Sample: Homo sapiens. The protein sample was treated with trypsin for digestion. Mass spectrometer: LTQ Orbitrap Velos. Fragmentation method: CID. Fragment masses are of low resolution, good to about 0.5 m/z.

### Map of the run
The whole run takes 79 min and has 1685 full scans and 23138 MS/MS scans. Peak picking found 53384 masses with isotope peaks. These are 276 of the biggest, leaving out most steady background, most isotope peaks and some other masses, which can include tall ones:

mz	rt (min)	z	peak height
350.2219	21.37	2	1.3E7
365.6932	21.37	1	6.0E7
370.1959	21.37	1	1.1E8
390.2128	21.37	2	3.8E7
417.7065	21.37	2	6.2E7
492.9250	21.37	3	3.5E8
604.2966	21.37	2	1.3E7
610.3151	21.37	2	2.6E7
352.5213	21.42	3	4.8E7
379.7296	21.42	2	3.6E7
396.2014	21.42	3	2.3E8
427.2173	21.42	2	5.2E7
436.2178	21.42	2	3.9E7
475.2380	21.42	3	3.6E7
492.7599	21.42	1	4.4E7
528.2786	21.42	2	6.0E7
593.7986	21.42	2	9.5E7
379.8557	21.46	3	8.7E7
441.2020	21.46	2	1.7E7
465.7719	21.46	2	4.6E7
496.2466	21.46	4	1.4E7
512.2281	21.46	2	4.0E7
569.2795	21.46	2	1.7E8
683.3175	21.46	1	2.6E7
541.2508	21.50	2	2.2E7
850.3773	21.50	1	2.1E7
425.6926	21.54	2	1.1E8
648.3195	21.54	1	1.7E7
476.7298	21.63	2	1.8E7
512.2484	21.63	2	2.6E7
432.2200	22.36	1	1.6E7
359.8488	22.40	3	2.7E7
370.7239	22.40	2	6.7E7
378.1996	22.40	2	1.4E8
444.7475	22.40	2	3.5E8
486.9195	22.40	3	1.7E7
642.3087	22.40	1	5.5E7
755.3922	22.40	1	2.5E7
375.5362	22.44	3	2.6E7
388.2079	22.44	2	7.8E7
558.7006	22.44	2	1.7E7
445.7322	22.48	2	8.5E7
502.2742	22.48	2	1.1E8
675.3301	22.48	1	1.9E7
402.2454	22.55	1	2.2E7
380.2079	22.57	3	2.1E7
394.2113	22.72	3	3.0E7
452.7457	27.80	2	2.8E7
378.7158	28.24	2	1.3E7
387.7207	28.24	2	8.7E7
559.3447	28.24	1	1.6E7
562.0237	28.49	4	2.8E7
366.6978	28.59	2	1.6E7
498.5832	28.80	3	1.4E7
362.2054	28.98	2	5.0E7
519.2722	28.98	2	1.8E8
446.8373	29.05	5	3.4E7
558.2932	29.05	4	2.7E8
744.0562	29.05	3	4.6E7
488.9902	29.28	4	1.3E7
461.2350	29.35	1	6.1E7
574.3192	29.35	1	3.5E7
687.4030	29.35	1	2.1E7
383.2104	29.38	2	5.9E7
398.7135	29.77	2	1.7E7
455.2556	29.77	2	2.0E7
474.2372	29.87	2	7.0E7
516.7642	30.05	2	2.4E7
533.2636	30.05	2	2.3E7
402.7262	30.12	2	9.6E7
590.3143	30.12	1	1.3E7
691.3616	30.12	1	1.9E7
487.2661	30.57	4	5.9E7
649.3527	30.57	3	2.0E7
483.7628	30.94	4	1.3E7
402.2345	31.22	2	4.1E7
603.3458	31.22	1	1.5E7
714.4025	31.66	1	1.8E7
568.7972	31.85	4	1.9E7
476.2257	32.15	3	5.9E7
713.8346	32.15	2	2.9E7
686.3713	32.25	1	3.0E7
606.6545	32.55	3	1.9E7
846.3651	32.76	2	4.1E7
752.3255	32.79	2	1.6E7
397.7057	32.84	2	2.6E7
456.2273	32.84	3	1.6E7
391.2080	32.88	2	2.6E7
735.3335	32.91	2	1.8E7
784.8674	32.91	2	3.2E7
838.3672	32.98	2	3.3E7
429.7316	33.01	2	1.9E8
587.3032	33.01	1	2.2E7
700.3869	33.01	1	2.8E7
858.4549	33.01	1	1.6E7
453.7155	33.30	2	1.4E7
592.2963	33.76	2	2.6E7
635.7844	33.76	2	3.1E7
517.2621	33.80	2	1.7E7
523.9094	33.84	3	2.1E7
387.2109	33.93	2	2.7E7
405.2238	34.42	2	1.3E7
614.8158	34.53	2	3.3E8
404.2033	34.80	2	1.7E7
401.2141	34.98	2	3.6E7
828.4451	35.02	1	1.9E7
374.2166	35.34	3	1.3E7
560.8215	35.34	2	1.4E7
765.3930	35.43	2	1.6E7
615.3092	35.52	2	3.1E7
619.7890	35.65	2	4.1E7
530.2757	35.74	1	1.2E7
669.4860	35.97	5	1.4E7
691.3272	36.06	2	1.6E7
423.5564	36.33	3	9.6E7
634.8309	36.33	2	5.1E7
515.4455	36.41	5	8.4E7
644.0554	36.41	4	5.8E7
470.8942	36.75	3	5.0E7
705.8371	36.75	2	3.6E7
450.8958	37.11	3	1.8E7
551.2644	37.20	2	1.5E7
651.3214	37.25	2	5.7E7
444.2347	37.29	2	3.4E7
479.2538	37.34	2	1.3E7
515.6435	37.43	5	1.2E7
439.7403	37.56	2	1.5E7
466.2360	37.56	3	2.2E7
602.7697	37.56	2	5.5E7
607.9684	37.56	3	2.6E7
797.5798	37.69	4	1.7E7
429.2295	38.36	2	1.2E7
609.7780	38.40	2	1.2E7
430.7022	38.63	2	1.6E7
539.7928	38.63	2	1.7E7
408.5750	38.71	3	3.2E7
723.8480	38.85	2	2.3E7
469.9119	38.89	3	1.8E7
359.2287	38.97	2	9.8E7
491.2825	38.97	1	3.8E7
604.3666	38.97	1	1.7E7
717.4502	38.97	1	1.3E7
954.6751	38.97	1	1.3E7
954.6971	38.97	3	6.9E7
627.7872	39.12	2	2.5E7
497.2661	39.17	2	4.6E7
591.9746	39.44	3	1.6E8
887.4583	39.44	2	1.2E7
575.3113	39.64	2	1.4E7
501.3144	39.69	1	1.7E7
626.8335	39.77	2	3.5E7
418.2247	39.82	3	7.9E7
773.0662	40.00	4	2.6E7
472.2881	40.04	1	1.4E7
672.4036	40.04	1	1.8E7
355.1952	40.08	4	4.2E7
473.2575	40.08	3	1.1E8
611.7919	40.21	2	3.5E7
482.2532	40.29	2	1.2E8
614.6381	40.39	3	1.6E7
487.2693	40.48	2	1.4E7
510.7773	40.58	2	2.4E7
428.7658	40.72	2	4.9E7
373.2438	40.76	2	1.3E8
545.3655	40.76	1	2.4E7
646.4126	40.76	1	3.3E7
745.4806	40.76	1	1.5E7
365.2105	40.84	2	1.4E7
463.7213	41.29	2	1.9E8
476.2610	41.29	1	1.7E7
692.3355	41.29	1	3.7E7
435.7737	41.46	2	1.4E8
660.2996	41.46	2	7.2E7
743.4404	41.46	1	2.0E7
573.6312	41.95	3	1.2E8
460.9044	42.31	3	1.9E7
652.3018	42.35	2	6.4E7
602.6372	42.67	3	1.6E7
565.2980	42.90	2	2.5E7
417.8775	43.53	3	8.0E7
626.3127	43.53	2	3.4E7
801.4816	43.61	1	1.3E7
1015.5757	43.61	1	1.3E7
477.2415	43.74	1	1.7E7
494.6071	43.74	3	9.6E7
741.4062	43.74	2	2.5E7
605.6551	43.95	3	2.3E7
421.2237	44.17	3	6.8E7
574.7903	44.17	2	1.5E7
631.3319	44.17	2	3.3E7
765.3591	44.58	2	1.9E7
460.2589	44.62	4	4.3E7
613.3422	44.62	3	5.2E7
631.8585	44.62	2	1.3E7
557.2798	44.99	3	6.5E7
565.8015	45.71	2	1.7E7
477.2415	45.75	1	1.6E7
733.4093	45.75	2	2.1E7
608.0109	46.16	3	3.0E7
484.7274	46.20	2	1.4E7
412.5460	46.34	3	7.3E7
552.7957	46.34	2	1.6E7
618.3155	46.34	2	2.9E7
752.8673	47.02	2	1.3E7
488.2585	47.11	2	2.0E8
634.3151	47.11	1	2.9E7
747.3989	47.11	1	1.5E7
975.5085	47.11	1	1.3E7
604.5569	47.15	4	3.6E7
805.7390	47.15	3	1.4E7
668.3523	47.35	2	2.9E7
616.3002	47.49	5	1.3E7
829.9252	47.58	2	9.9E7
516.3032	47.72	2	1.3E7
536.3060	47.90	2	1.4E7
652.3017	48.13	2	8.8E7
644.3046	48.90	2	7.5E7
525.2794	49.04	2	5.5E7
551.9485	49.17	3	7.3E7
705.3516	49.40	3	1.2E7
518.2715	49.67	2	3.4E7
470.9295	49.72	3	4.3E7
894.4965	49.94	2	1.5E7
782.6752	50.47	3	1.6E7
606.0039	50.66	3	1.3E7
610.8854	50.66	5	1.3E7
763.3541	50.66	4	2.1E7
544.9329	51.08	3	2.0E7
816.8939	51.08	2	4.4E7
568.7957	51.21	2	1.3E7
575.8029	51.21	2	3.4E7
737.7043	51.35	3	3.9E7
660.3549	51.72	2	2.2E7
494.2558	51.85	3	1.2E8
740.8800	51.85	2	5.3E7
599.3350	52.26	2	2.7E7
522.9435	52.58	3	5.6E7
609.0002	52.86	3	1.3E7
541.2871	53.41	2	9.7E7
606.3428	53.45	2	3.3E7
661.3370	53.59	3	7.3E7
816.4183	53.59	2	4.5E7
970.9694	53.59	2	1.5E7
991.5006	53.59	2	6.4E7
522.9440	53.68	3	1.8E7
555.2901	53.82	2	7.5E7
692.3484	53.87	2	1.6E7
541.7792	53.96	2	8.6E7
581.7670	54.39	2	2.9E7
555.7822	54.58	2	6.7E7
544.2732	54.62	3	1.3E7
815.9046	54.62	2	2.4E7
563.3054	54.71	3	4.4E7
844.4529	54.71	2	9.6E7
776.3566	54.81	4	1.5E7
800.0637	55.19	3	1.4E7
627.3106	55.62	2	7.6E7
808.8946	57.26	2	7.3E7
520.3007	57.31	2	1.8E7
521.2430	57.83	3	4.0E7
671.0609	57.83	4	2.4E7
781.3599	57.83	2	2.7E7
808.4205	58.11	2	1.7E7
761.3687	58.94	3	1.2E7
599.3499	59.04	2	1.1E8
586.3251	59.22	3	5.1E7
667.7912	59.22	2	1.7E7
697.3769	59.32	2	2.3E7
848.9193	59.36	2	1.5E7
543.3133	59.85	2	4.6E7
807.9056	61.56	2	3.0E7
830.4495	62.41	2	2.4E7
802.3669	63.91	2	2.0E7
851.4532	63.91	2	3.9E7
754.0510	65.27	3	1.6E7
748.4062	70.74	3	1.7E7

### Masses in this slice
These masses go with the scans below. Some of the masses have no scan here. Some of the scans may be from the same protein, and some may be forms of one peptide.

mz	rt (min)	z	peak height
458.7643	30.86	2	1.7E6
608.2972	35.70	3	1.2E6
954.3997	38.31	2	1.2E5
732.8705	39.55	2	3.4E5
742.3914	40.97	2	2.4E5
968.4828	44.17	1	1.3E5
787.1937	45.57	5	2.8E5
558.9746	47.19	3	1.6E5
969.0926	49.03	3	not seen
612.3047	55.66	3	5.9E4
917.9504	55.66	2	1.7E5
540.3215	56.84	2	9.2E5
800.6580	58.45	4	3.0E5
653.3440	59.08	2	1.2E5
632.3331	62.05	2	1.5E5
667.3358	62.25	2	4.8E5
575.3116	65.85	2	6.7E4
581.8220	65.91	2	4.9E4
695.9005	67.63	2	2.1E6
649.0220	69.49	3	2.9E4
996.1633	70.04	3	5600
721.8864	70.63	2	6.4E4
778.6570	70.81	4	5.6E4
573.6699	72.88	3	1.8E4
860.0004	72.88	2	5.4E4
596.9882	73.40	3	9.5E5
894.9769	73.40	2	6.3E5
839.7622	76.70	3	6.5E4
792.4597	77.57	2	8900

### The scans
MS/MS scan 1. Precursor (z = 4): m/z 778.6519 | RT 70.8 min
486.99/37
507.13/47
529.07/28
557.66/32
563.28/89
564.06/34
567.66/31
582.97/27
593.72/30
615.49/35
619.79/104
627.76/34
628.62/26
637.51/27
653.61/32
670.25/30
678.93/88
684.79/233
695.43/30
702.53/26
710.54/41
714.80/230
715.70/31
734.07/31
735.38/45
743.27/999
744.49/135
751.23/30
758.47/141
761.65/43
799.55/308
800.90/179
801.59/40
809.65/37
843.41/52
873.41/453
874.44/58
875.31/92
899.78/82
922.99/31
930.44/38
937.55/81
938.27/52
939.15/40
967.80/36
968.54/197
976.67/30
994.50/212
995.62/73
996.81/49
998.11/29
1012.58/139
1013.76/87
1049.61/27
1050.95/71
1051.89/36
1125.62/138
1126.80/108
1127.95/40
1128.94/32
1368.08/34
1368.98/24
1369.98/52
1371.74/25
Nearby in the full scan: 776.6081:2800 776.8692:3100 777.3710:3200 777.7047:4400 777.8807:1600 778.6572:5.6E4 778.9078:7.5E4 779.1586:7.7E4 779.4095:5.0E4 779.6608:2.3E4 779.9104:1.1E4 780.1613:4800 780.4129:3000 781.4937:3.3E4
Match: IPPELDM[Oxidation]SLLLEFIGANEGTGHFKPLEK
Chance of being right: 0.90
Protein: Polycomb group RING finger protein 6 (PCGF6, Q9BYE7)
Annotation: b10 2+ at 563.28; y12 2+ at 678.93; y13 2+ at 714.80; y14 2+ at 743.27; y15 2+ at 799.55; y16 2+ at 873.41; y17 2+ or y8-H2O at 937.55; b9 at 1012.58; b9 isotope at 1013.76; b10 at 1125.62; b10 isotope at 1126.80

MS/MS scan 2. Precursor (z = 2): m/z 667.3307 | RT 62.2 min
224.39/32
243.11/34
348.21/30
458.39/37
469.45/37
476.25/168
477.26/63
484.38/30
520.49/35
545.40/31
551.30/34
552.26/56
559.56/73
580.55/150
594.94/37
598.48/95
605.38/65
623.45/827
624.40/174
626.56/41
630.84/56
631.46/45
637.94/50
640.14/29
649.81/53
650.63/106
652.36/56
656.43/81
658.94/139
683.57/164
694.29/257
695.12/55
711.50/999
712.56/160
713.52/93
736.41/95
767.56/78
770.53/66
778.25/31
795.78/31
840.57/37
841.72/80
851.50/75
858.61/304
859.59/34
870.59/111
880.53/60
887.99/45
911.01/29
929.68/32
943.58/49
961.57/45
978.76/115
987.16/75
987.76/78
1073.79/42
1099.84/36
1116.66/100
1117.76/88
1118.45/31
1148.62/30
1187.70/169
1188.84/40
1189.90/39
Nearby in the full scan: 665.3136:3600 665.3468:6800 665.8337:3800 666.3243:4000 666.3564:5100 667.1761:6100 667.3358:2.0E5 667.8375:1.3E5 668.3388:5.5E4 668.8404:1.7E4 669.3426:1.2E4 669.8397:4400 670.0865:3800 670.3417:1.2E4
Match: IEIQNIFEEAQ
Chance of being right: 0.99
Protein: BAG family molecular chaperone regulator 5 (BAG5, Q9UL15)
Annotation: b2 at 243.11; y4 at 476.25; y4 isotope at 477.26; b4 at 484.38; b5-H2O at 580.55; b5 at 598.48; y5-H2O at 605.38; y5 at 623.45; y5 isotope at 624.40; a6 at 683.57; b6 at 711.50; b6 isotope at 712.56; y6 at 736.41; b7-H2O at 840.57; b7 at 858.61; b7 isotope at 859.59; y8-NH3 at 961.57; b8 at 987.76; b9 at 1116.66; b9 isotope at 1117.76; b10 at 1187.70; b10 isotope at 1188.84

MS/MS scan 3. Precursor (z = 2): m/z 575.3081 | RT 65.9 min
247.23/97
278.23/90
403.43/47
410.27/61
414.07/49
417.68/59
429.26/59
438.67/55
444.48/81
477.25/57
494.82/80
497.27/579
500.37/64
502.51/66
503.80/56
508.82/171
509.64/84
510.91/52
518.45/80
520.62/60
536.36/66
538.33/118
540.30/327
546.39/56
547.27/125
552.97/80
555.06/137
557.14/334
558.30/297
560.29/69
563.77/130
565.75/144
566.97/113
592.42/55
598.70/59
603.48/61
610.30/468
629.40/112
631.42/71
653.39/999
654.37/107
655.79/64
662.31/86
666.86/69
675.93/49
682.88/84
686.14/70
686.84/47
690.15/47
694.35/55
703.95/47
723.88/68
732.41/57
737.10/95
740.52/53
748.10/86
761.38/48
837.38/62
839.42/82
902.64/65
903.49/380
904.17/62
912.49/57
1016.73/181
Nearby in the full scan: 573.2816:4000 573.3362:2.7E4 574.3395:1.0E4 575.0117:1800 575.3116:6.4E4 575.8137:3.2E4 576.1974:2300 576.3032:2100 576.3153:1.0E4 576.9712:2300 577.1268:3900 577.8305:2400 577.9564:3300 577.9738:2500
Match: LAQNILSYLD
Chance of being right: 0.99
Protein: BAG family molecular chaperone regulator 5 (BAG5, Q9UL15)
Annotation: y2 at 247.23; y4 at 497.27; b5 at 540.30; y5 at 610.30; b6 at 653.39; b6 isotope at 654.37; b7 at 740.52; y7 at 837.38; b8 at 903.49

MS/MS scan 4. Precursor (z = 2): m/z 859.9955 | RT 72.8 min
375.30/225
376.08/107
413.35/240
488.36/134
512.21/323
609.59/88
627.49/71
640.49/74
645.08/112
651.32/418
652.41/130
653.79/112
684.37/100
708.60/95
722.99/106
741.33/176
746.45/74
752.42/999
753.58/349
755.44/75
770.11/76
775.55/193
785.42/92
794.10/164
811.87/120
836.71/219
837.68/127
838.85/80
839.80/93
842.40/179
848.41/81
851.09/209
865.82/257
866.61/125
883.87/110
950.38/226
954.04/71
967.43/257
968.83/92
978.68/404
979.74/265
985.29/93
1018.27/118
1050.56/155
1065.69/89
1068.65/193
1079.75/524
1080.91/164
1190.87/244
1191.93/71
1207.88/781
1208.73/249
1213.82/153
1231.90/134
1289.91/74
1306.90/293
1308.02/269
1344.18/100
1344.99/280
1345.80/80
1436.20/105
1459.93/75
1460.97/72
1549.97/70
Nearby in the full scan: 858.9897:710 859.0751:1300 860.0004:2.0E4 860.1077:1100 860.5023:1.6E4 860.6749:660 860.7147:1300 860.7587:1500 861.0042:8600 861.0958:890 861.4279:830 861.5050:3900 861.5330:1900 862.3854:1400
Match: AVIEVQTLITYIDLK
Chance of being right: 0.99
Protein: BAG family molecular chaperone regulator 5 (BAG5, Q9UL15)
Annotation: y3 at 375.30; b4 at 413.35; y4 at 488.36; b5 at 512.21; b6 at 640.49; y5 at 651.32; y5 isotope at 652.41; b7 at 741.33; y6 at 752.42; y6 isotope at 753.58; b8-H2O at 836.71; b8-H2O isotope at 837.68; parent-H2O 2+ at 851.09; y7 at 865.82; y8 at 978.68; y8 isotope at 979.74; b10-H2O at 1050.56; b10 at 1068.65; y9 at 1079.75; y9 isotope at 1080.91; y10 at 1207.88; y10 isotope at 1208.73; b11-H2O at 1213.82; b11 at 1231.90; y11-NH3 at 1289.91; y11 at 1306.90; y11 isotope at 1308.02; b12 at 1344.99; b12 isotope at 1345.80; b13 at 1459.93; b13 isotope at 1460.97

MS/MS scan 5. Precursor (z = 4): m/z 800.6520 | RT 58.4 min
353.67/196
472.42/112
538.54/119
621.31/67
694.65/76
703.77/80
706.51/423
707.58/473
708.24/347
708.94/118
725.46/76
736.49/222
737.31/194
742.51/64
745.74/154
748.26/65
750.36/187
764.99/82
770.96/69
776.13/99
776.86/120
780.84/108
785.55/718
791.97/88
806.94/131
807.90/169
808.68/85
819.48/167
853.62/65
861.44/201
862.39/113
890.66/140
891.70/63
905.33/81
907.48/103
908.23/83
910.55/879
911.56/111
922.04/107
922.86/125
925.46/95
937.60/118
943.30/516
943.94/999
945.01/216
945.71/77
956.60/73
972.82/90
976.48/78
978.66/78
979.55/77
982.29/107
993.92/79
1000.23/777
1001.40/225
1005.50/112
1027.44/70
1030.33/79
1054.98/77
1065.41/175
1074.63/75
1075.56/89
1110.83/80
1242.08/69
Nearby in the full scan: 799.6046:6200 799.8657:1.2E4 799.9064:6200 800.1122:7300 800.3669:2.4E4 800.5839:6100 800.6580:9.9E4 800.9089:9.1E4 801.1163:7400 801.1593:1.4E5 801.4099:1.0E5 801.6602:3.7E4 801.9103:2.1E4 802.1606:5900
Match: TTGIVM[Oxidation]DSGDGVTHTVPIYEGYALPHAILR
Chance of being right: 0.90
Protein: Actin, cytoplasmic 2 (ACTG1, P63261) (or a close relative)
Annotation: y4 or b5 at 472.42; b14 2+ at 694.65; y6 at 706.51; b16-H2O 2+ at 785.55; y7 at 819.48; y24 3+ or b9-NH3 at 861.44; y8 at 890.66; y8 isotope at 891.70; y16 2+ at 907.48; y25 3+ or b26 3+ at 910.55; y26 3+ at 943.30; y28 3+ at 1000.23; y19 2+ at 1075.56; y10 at 1110.83

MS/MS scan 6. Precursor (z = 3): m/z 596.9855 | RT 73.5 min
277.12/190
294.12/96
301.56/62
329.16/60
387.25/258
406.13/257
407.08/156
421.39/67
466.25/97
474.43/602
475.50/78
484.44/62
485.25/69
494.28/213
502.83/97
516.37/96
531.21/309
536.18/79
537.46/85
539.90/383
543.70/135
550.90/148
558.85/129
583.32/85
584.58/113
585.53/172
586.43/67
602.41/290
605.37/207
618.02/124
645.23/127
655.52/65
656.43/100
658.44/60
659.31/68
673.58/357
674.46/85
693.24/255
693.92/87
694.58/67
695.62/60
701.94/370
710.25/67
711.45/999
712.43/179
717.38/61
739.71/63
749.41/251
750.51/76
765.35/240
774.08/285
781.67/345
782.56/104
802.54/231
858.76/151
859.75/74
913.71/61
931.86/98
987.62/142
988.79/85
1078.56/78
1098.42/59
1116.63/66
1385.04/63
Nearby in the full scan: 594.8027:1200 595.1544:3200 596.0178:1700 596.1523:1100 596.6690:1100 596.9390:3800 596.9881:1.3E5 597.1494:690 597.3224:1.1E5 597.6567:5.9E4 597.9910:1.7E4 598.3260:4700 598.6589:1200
Against scan 2, this peptide measures about 455.29 Da heavier. Recurring here: scan 2's b4, b6, b8 and b9. Moved by the same mass: scan 2's y5 to 1078.56 (y9 here).
Match: IEIQNIFEEAQSLVR
Chance of being right: 0.99
Protein: BAG family molecular chaperone regulator 5 (BAG5, Q9UL15)
Annotation: y3 at 387.25; y8 2+ at 466.25; y4 at 474.43; y4 isotope at 475.50; b4 at 484.44; b8-H2O 2+ at 485.25; b8 2+ at 494.28; y9 2+ at 539.90; b9 2+ at 558.85; y5 at 602.41; y6-H2O at 655.52; y6-NH3 at 656.43; b11 2+ at 658.44; y6 at 673.58; y6 isotope at 674.46; b12 2+ at 701.94; b6 at 711.45; b6 isotope at 712.43; y12 2+ at 717.38; b13-H2O 2+ at 749.41; y13 2+ at 774.08; y7 at 802.54; b8 at 987.62; b8 isotope at 988.79; y9 at 1078.56; b9 at 1116.63

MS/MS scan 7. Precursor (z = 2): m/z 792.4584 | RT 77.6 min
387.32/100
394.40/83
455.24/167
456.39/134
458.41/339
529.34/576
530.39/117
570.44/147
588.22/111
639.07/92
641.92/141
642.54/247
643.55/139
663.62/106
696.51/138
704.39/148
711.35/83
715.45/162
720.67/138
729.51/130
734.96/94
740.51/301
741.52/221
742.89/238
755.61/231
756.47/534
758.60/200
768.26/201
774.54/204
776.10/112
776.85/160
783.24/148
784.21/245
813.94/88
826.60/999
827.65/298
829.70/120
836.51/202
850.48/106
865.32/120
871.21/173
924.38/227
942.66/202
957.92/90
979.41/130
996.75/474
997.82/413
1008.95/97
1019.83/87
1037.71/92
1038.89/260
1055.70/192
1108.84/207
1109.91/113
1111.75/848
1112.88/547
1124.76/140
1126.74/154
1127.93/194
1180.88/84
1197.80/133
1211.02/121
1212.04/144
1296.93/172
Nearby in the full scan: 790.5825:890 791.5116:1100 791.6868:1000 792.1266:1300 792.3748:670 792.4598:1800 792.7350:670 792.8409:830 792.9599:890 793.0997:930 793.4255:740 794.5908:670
Match: GTNTVDGLALLAAVLR
Chance of being right: 0.99
Protein: MutS protein homolog 5 (MSH5, O43196)
Annotation: y3 at 387.32; b5-H2O at 455.24; y4 at 458.41; y5 at 529.34; y5 isotope at 530.39; b6-H2O at 570.44; b6 at 588.22; y6 at 642.54; b8-H2O at 740.51; y7 at 755.61; b8 at 758.60; y8 at 826.60; y8 isotope at 827.65; b10 at 942.66; y10 at 996.75; b11-H2O at 1037.71; b11 at 1055.70; y11 at 1111.75; y11 isotope at 1112.88; b12 at 1126.74; b13 at 1197.80; b14 at 1296.93

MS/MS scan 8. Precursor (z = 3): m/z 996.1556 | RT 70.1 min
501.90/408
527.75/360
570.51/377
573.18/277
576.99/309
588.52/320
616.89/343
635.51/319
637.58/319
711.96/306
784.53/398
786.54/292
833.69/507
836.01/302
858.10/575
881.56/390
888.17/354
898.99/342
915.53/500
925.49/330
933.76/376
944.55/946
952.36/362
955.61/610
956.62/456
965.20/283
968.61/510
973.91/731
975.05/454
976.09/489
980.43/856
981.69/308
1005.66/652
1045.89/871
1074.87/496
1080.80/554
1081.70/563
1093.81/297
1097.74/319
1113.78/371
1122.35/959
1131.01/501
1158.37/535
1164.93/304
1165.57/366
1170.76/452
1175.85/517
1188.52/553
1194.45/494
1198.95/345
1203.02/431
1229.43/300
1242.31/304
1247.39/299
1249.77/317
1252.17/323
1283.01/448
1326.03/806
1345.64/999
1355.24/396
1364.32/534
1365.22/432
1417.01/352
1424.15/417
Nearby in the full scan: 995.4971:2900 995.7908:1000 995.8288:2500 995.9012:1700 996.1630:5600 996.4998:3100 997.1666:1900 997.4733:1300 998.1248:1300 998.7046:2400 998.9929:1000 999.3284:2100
Match: unassigned

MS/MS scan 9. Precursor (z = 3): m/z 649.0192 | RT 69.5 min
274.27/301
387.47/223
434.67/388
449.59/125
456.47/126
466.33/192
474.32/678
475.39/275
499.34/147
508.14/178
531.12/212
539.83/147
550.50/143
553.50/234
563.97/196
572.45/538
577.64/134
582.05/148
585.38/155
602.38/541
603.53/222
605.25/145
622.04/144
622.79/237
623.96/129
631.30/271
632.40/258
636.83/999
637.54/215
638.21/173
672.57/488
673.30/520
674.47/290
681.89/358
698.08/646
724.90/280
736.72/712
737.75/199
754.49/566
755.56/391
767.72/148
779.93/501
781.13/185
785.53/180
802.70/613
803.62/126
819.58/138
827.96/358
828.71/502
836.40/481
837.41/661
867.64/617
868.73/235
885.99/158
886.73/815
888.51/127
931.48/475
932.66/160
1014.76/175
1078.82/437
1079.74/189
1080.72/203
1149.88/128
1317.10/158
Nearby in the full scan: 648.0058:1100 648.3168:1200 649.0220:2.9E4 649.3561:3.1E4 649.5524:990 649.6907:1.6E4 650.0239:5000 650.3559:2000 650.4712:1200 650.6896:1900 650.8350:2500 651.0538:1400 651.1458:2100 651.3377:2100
Compared with scan 6, this peptide measures about 156.10 Da heavier. The peaks in common include that scan's y3, y4, y5, y6, y7, y8 2+, y9 and y9 2+. Moved by the same mass, divided by the ion's charge: that scan's b6 to 867.64 (b7 here), b8 2+ to 572.45 (b9 2+ here), b9 2+ to 636.83 (b10 2+ here), b11 2+ to 736.72 (b12 2+ here), b12 2+ to 779.93 (b13 2+ here).
Match: RIEIQNIFEEAQSLVR
Chance of being right: 0.99
Protein: BAG family molecular chaperone regulator 5 (BAG5, Q9UL15)
Annotation: y2 at 274.27; y3 at 387.47; b7 2+ at 434.67; y8 2+ at 466.33; y4 at 474.32; y4 isotope at 475.39; b8 2+ at 508.14; y9 2+ at 539.83; b9 2+ at 572.45; y5-NH3 at 585.38; y5 at 602.38; y5 isotope at 603.53; b10 2+ at 636.83; b11 2+ at 672.57; y6 at 673.30; y6 isotope at 674.47; b12 2+ at 736.72; b6 at 754.49; b13 2+ at 779.93; y7-NH3 at 785.53; y7 at 802.70; y7 isotope at 803.62; b14 2+ at 836.40; b7 at 867.64; b7 isotope at 868.73; b15 2+ or y15-H2O 2+ at 885.99; y8 at 931.48; y8 isotope at 932.66; b8 at 1014.76; y9 at 1078.82; y9 isotope at 1079.74

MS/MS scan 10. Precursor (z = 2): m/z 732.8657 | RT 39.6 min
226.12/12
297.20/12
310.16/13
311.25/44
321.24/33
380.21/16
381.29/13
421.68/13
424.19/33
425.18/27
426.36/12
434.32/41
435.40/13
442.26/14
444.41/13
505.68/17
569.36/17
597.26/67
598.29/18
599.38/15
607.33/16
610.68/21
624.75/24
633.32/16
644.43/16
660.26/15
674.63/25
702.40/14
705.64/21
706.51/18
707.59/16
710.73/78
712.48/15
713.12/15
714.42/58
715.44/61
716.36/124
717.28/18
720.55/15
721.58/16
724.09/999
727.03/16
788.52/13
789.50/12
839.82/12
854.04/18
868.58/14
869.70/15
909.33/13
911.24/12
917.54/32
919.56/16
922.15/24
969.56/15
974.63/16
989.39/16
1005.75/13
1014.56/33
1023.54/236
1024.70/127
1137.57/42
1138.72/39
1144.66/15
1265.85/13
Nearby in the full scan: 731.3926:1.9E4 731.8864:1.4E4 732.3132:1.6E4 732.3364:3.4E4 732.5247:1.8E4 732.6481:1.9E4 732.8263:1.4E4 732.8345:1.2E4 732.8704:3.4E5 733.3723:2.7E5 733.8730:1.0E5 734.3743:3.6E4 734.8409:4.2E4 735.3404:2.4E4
Match: QAQNPSELYLSSK
Chance of being right: 0.99
Protein: BAG family molecular chaperone regulator 5 (BAG5, Q9UL15)
Annotation: b3-NH3 at 311.25; y3 at 321.24; b4-H2O at 424.19; y4 at 434.32; y4 isotope at 435.40; y5 at 597.26; y5 isotope at 598.29; parent-H2O 2+ at 724.09; b9-NH3 at 1014.56; y9 at 1023.54; y9 isotope at 1024.70; y10 at 1137.57

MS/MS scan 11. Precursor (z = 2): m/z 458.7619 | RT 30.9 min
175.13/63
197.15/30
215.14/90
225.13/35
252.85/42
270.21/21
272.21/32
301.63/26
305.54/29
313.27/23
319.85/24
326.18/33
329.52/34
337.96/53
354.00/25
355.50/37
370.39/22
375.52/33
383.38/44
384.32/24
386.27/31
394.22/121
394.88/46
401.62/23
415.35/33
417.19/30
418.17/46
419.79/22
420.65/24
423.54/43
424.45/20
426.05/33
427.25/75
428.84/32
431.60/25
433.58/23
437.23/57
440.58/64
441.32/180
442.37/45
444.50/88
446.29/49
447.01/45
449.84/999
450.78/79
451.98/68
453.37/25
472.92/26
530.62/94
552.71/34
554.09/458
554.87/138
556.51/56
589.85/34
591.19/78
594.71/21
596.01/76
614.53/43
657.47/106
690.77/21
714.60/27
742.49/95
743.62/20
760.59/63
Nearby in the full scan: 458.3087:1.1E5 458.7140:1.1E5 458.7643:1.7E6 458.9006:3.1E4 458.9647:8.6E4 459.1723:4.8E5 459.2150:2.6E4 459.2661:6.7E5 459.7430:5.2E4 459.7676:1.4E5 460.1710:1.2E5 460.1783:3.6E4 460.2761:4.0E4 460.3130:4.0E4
Match: no confident match

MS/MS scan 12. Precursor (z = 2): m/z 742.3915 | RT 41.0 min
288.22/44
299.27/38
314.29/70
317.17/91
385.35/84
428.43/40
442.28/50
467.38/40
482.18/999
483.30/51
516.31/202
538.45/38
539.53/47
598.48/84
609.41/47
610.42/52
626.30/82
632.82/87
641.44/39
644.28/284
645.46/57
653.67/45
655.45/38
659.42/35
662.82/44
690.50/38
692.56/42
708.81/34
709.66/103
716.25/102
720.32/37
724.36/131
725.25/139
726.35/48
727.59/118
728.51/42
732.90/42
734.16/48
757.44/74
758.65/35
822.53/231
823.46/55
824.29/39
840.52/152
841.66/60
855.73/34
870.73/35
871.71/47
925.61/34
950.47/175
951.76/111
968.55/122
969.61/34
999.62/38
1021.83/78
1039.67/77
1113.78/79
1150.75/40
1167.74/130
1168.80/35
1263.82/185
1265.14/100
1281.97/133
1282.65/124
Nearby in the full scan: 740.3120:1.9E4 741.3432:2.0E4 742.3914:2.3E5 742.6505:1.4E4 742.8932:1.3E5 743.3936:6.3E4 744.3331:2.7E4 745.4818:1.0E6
Match: EIKNELLQAQNPS
Chance of being right: 0.99
Protein: BAG family molecular chaperone regulator 5 (BAG5, Q9UL15)
Annotation: y3-H2O at 299.27; y3 at 317.17; b4-H2O at 467.38; y5 at 516.31; y6-H2O at 626.30; y6 at 644.28; y6 isotope at 645.46; b6 at 727.59; b6 isotope at 728.51; y7 at 757.44; b7-H2O at 822.53; b7 at 840.52; b7 isotope at 841.66; b8-H2O at 950.47; b8 at 968.55; b8 isotope at 969.61; y9 at 999.62; b9 at 1039.67; y10 at 1113.78; b10-NH3 at 1150.75; b10 at 1167.74; b10 isotope at 1168.80; b11-H2O at 1263.82; b11 at 1281.97

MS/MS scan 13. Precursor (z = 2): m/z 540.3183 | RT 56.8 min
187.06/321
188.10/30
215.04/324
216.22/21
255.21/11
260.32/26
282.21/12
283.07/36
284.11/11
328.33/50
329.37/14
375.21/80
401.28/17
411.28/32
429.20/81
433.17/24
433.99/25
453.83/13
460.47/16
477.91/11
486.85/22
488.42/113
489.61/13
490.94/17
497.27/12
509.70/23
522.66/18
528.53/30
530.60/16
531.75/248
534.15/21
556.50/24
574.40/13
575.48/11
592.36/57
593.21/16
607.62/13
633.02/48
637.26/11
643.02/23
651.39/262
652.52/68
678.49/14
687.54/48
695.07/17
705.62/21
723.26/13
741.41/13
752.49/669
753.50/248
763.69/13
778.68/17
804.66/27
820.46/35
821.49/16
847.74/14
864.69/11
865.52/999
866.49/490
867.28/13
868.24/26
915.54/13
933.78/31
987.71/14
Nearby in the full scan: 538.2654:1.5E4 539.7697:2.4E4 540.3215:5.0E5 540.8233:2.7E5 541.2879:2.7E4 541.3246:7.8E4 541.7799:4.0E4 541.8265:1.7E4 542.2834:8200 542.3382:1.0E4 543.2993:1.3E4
Compared with scan 4, this peptide measures about 639.35 Da lighter. Shared peaks include scan 4's y3, y4, y5, y6 and y7. Moved by the same mass: scan 4's b10 to 429.20 (b4 here), b11 to 592.36 (b5 here), b12 to 705.62 (b6 here), b13 to 820.46 (b7 here).
Match: TLITYIDLK
Chance of being right: 0.99
Protein: BAG family molecular chaperone regulator 5 (BAG5, Q9UL15)
Annotation: a2 at 187.06; b2 at 215.04; y2 at 260.32; b3 at 328.33; y3 at 375.21; b4-H2O at 411.28; b4 at 429.20; y4 at 488.42; y4 isotope at 489.61; b5 at 592.36; b5 isotope at 593.21; y5 at 651.39; y5 isotope at 652.52; b6-H2O at 687.54; b6 at 705.62; y6 at 752.49; y6 isotope at 753.50; b7 at 820.46; b7 isotope at 821.49; y7 at 865.52; y7 isotope at 866.49; b8 at 933.78

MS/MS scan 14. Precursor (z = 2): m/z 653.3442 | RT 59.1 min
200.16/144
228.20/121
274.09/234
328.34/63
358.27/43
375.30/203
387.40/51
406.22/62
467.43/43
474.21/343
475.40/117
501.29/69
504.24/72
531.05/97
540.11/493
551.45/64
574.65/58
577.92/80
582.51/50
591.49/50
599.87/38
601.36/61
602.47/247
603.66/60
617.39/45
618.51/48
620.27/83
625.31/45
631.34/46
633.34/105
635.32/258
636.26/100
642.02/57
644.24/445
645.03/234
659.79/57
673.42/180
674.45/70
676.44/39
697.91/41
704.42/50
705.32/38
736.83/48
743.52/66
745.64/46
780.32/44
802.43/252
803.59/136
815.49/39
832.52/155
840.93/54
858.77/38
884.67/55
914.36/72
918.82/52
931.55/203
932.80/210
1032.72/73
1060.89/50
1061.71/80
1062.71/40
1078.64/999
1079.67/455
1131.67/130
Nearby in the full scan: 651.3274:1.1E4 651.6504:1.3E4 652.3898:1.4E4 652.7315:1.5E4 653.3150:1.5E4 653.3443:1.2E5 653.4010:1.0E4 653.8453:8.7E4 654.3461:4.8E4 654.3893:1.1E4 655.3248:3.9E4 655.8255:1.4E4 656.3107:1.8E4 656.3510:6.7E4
Against scan 6, the neutral mass is about 483.26 Da lighter. Shared peaks include that scan's y3, y4, y5, y6, y7, y9 and y9 2+. Moved by the same mass: scan 6's b6 to 228.20 (b2 here), b8 to 504.24 (b4 here), b9 to 633.34 (b5 here).
Match: NIFEEAQSLVR
Chance of being right: 0.99
Protein: BAG family molecular chaperone regulator 5 (BAG5, Q9UL15)
Annotation: a2 at 200.16; b2 at 228.20; b3-NH3 at 358.27; b3 at 375.30; y3 at 387.40; y4 at 474.21; y4 isotope at 475.40; b4 at 504.24; y9-H2O 2+ at 531.05; y9 2+ at 540.11; y5 at 602.47; y5 isotope at 603.66; b5 at 633.34; parent-H2O 2+ at 644.24; y6 at 673.42; y6 isotope at 674.45; a6 at 676.44; b6 at 704.42; y7 at 802.43; y7 isotope at 803.59; b7-NH3 at 815.49; b7 at 832.52; y8 at 931.55; y9 at 1078.64; y9 isotope at 1079.67; b10 at 1131.67

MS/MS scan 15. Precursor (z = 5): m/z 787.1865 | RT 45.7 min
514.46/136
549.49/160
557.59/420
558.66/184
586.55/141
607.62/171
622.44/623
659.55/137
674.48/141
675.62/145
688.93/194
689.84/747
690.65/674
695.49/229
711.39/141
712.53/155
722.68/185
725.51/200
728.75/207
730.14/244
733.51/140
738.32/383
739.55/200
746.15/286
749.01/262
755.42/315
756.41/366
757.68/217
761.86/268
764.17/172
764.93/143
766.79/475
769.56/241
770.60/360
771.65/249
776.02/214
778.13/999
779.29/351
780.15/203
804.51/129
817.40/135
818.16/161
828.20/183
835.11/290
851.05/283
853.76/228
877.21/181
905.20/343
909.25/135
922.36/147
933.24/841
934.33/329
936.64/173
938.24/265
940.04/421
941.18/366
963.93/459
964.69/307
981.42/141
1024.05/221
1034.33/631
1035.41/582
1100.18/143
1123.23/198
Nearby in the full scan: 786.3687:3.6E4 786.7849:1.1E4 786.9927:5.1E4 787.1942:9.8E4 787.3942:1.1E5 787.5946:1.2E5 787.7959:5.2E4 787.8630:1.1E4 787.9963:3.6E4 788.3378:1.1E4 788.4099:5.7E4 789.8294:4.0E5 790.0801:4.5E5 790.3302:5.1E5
Match: GQHHQQQQAAGGSESHPVPPTAPLTPLLHGEGASQQPR as its M+1 isotope
Chance of being right: 0.25
Protein: 7SK snRNA methylphosphate capping enzyme (MEPCE, Q7L2J0), if the peptide is right
Annotation: b11 2+ at 586.55; y20 3+ at 689.84; y22 3+ at 755.42; b16 2+ at 835.11; b18 2+ at 933.24; y28 3+ at 940.04; y20 2+ at 1034.33

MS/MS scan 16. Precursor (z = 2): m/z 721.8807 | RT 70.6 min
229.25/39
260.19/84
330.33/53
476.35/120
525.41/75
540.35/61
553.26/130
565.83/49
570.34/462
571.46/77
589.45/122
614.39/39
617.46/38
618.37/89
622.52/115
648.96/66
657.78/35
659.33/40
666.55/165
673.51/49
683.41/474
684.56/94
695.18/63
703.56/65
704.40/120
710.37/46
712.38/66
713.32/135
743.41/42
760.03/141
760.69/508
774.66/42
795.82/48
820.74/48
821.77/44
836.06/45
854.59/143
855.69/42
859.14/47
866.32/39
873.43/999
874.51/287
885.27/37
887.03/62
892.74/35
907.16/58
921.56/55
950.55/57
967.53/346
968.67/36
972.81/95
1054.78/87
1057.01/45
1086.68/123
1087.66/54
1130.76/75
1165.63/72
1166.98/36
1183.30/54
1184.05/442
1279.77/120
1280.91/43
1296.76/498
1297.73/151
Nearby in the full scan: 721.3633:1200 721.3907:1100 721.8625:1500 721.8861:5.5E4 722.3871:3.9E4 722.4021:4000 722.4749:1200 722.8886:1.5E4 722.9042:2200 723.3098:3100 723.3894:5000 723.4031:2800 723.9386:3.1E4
Match: AVWNVLGNLSEIQ
Chance of being right: 0.99
Protein: BAG family molecular chaperone regulator 5 (BAG5, Q9UL15)
Annotation: y2 at 260.19; y4 at 476.35; b5-NH3 at 553.26; b5 at 570.34; y5 at 589.45; b6-NH3 at 666.55; b6 at 683.41; b6 isotope at 684.56; y6 at 703.56; parent-H2O 2+ at 713.32; y7-NH3 at 743.41; y7 at 760.69; b8 at 854.59; y8 at 873.43; y8 isotope at 874.51; b9-NH3 at 950.55; b9 at 967.53; b9 isotope at 968.67; y9 at 972.81; b10 at 1054.78; y10 at 1086.68; y10 isotope at 1087.66; b11-H2O at 1165.63; b12-NH3 at 1279.77; b12-NH3 isotope at 1280.91; b12 at 1296.76; b12 isotope at 1297.73

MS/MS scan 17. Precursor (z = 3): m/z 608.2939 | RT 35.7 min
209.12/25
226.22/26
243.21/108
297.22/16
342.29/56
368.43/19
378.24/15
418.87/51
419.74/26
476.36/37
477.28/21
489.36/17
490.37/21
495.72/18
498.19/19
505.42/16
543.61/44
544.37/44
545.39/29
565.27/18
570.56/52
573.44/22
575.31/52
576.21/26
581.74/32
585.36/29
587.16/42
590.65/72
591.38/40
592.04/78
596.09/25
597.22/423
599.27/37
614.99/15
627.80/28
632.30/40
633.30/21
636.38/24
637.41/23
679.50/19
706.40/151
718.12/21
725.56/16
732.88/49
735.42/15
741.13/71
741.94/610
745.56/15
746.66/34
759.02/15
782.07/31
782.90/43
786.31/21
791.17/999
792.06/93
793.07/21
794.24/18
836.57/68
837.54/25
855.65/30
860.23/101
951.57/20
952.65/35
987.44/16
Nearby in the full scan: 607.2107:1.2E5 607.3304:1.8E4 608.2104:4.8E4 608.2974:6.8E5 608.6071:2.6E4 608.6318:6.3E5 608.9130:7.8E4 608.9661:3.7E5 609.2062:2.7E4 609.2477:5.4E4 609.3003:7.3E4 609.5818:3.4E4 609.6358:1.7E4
Match: none found

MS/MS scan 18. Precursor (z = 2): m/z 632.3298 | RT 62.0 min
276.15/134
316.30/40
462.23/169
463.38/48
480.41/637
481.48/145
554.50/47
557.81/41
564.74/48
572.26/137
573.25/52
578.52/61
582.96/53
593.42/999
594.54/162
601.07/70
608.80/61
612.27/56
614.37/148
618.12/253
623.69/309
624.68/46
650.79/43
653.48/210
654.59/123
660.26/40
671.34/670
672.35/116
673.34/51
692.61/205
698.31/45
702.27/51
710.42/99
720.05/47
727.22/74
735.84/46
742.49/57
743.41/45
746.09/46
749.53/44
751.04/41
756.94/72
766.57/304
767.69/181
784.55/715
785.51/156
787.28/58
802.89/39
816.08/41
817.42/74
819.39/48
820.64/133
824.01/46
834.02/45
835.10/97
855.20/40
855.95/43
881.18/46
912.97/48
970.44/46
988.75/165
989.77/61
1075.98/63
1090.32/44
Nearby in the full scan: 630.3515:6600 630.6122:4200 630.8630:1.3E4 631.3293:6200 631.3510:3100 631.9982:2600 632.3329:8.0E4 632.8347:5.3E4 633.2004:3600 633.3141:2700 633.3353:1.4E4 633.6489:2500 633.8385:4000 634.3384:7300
Match: SVEQQVIGFSGL
Chance of being right: 0.99
Protein: BAG family molecular chaperone regulator 5 (BAG5, Q9UL15)
Annotation: y3 at 276.15; b3 at 316.30; y5-H2O at 462.23; y5-H2O isotope at 463.38; y5 at 480.41; y5 isotope at 481.48; b5-H2O at 554.50; b5 at 572.26; b5 isotope at 573.25; y6 at 593.42; y6 isotope at 594.54; parent-H2O 2+ at 623.69; b6-H2O at 653.48; b6 at 671.34; b6 isotope at 672.35; y7 at 692.61; b7-H2O at 766.57; b7-H2O isotope at 767.69; b7 at 784.55; b7 isotope at 785.51; y8 at 820.64; b9 at 988.75; b9 isotope at 989.77

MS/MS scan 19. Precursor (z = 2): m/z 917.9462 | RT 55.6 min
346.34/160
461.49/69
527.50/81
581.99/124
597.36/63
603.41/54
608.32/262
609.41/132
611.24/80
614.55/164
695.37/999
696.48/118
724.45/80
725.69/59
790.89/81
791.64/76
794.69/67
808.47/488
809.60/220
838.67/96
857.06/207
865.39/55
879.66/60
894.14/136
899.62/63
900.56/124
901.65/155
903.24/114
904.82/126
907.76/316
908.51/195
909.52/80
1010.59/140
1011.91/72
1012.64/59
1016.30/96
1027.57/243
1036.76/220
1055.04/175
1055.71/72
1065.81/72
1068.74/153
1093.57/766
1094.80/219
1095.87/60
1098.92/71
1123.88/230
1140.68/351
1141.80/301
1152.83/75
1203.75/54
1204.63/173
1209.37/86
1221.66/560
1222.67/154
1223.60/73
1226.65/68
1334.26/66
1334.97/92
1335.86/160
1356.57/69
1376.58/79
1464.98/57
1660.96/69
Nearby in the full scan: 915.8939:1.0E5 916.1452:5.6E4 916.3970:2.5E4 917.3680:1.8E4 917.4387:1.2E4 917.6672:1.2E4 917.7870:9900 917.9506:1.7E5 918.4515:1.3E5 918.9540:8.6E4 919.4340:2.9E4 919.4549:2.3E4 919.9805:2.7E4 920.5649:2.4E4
Match: GNLSEIQGEVLSFDGNR
Chance of being right: 0.99
Protein: BAG family molecular chaperone regulator 5 (BAG5, Q9UL15)
Annotation: y3 at 346.34; b6-NH3 at 597.36; y5 at 608.32; y5 isotope at 609.41; y6 at 695.37; y6 isotope at 696.48; b7-H2O at 724.45; y7 at 808.47; y7 isotope at 809.60; y8 at 907.76; b10-NH3 at 1010.59; b10 at 1027.57; y9 at 1036.76; y10 at 1093.57; b11 at 1140.68; b11 isotope at 1141.80; y11-H2O at 1203.75; y11-NH3 at 1204.63; y11 at 1221.66; y11 isotope at 1222.67; b16 at 1660.96

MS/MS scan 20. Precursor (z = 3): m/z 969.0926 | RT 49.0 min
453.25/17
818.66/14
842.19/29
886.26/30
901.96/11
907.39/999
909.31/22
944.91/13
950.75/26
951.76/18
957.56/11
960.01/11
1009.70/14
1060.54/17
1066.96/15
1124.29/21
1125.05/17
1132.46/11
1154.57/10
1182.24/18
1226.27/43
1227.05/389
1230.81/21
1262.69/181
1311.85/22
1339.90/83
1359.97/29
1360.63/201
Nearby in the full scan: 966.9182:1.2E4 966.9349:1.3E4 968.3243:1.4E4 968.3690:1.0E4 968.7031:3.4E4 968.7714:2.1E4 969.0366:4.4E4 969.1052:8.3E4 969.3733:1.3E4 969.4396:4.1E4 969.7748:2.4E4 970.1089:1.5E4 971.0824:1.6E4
Match: GQPVAPYN[Deamidated]TTQFLM[Oxidation]DDHDQEEPDLK
Chance of being right: 0.20
Other candidates: GQPVAPYNTTQFLM[Oxidation]DDHDQ[Deamidated]EEPDLK, probability 0.20; GQPVAPYNTTQ[Deamidated]FLM[Oxidation]DDHDQEEPDLK, probability 0.10
Localization is not certain.
Protein: Protein HEXIM1 (HEXIM1, O94992), if the peptide is right
Annotation under the best match: b5 at 453.25; y21 3+ at 842.19; y23 3+ at 907.39; y20 2+ at 1227.05; y21 2+ at 1262.69; y22 2+ at 1311.85; y23 2+ at 1360.63

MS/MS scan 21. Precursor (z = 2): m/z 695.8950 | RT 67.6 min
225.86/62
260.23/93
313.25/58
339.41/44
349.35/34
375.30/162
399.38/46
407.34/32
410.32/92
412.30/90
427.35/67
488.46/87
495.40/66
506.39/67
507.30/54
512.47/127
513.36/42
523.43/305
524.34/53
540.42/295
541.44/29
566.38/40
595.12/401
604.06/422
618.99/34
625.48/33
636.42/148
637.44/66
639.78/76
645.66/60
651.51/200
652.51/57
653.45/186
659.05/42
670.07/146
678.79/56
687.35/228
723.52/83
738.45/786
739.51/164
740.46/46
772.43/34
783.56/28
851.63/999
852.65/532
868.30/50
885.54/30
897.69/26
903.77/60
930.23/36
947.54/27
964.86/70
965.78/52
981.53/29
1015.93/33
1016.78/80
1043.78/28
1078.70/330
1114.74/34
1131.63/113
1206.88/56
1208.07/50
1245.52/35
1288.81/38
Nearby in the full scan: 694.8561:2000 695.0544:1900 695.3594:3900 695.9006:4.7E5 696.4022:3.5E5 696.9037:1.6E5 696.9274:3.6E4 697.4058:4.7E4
Against scan 3, the neutral mass is about 241.17 Da heavier. Recurring here: that scan's b5 and b6. Moved by the same mass: that scan's y2 to 488.46 (y4 here), y4 to 738.45 (y6 here), y5 to 851.63 (y7 here), y7 to 1078.70 (y9 here).
Match: LAQNILSYLDLK
Chance of being right: 0.99
Protein: BAG family molecular chaperone regulator 5 (BAG5, Q9UL15)
Annotation: y2 at 260.23; b3 at 313.25; y3 at 375.30; a4 at 399.38; b4-NH3 at 410.32; b4 at 427.35; y4 at 488.46; a5 at 512.47; b5-NH3 at 523.43; b5-NH3 isotope at 524.34; b5 at 540.42; b5 isotope at 541.44; y10-H2O 2+ at 595.12; y10 2+ at 604.06; a6 at 625.48; b6-NH3 at 636.42; b6-NH3 isotope at 637.44; y5 at 651.51; y5 isotope at 652.51; b6 at 653.45; b7-NH3 at 723.52; y6 at 738.45; y6 isotope at 739.51; y7 at 851.63; y7 isotope at 852.65; b8-H2O at 885.54; y8-NH3 at 947.54; b9 at 1016.78; y9 at 1078.70; b10-NH3 at 1114.74; b10 at 1131.63; y10 at 1206.88; y10 isotope at 1208.07

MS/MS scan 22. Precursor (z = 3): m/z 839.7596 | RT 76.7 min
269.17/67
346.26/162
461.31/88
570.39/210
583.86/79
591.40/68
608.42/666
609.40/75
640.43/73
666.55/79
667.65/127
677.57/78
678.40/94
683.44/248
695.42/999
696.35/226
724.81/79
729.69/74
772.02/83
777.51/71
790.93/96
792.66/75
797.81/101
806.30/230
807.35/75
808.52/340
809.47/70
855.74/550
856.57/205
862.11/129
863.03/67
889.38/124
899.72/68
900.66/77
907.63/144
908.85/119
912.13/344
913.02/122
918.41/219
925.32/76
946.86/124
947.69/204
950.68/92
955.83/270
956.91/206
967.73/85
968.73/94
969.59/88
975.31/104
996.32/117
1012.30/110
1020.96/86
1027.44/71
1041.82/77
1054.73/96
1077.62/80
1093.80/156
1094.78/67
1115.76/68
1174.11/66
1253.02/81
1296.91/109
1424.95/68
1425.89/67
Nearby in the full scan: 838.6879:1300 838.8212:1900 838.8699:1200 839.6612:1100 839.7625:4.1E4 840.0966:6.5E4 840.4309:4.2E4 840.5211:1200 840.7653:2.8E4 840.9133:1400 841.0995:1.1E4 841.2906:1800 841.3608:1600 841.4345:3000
Against scan 19, this peptide measures about 682.38 Da heavier. Shared peaks include that scan's y3, y5, y6, y7 and y8.
Match: AVWNVLGNLSEIQGEVLSFDGNR
Chance of being right: 0.99
Protein: BAG family molecular chaperone regulator 5 (BAG5, Q9UL15)
Annotation: y3 at 346.26; y4 at 461.31; b5 at 570.39; y5-NH3 at 591.40; y5 at 608.42; y5 isotope at 609.40; b6-NH3 at 666.55; y6-NH3 at 678.40; b6 at 683.44; y6 at 695.42; y6 isotope at 696.35; b15 2+ at 806.30; y7 at 808.52; y7 isotope at 809.47; b16 2+ at 855.74; y8 at 907.63; b17 2+ at 912.13; y17 2+ at 918.41; b18-H2O 2+ at 946.86; b9-NH3 at 950.68; b18 2+ at 955.83; b9 at 967.73; b10 at 1054.73; b20-H2O 2+ at 1077.62; y21 2+ at 1174.11; b12 at 1296.91; b13 at 1424.95; b13 isotope at 1425.89

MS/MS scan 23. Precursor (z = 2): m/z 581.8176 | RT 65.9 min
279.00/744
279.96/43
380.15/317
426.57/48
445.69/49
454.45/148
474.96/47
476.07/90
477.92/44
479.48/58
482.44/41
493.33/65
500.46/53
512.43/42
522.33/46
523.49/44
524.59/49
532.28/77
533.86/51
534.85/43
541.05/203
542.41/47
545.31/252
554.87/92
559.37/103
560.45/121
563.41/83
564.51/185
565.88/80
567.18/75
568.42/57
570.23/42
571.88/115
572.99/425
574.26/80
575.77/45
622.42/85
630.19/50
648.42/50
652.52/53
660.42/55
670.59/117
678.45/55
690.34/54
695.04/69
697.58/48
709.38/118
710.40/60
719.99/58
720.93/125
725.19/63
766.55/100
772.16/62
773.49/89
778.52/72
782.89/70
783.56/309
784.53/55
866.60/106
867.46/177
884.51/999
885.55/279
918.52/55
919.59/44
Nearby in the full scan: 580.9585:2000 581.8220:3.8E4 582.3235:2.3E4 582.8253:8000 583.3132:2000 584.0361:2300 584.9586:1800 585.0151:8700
Match: LINLSELTPY
Chance of being right: 0.99
Protein: Polycomb group RING finger protein 6 (PCGF6, Q9BYE7)
Annotation: y2 at 279.00; y3 at 380.15; b4 at 454.45; y4 at 493.33; parent-H2O 2+ at 572.99; y5 at 622.42; b6-H2O at 652.52; b6 at 670.59; y6 at 709.38; y6 isotope at 710.40; b7-NH3 at 766.55; b7 at 783.56; b7 isotope at 784.53; b8-H2O at 866.60; b8-NH3 at 867.46; b8 at 884.51; b8 isotope at 885.55; y8-H2O at 918.52

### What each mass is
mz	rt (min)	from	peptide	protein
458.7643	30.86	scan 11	no label	-
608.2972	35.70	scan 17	no label	-
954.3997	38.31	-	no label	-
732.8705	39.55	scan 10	QAQNPSELYLSSK	BAG5
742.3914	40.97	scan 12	EIKNELLQAQNPS	BAG5
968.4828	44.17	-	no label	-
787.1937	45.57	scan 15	GQHHQQQQAAGGSESHPVPPTAPLTPLLHGEGASQQPR as its M+1 isotope (only a guess)	MEPCE, if the peptide is right
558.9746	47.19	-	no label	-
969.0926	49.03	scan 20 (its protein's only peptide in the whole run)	GQPVAPYN[Deamidated]TTQFLM[Oxidation]DDHDQEEPDLK (only a guess)	HEXIM1, if the peptide is right (rests on one peptide)
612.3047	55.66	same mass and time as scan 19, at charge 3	GNLSEIQGEVLSFDGNR	BAG5
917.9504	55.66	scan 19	GNLSEIQGEVLSFDGNR	BAG5
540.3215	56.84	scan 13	TLITYIDLK	BAG5
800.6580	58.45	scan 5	TTGIVM[Oxidation]DSGDGVTHTVPIYEGYALPHAILR	ACTG1 (or a close relative)
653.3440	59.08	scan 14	NIFEEAQSLVR	BAG5
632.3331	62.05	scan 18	SVEQQVIGFSGL	BAG5
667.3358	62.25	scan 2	IEIQNIFEEAQ	BAG5
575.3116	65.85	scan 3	LAQNILSYLD	BAG5
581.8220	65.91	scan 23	LINLSELTPY	PCGF6
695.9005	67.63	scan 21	LAQNILSYLDLK	BAG5
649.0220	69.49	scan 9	RIEIQNIFEEAQSLVR	BAG5
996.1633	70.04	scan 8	no label	-
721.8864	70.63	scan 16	AVWNVLGNLSEIQ	BAG5
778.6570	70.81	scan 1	IPPELDM[Oxidation]SLLLEFIGANEGTGHFKPLEK	PCGF6
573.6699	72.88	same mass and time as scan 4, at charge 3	AVIEVQTLITYIDLK	BAG5
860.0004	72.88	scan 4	AVIEVQTLITYIDLK	BAG5
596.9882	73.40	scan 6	IEIQNIFEEAQSLVR	BAG5
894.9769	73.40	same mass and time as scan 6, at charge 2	IEIQNIFEEAQSLVR	BAG5
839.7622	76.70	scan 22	AVWNVLGNLSEIQGEVLSFDGNR	BAG5
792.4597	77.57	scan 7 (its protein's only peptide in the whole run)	GTNTVDGLALLAAVLR	MSH5 (rests on one peptide)

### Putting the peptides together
- Scans 1 and 23: 2 peptides of Polycomb group RING finger protein 6 (PCGF6, Q9BYE7). These scans cover residues 122-131 and 247-274 of its 350 residues.
- Scans 2, 3, 4, 6, 9, 10, 12, 13, 14, 16, 18, 19, 21 and 22: 14 peptides of BAG family molecular chaperone regulator 5 (BAG5, Q9UL15). These scans cover residues 22-33, 91-106, 288-307, 335-349, 368-390 and 430-441 of its 447 residues.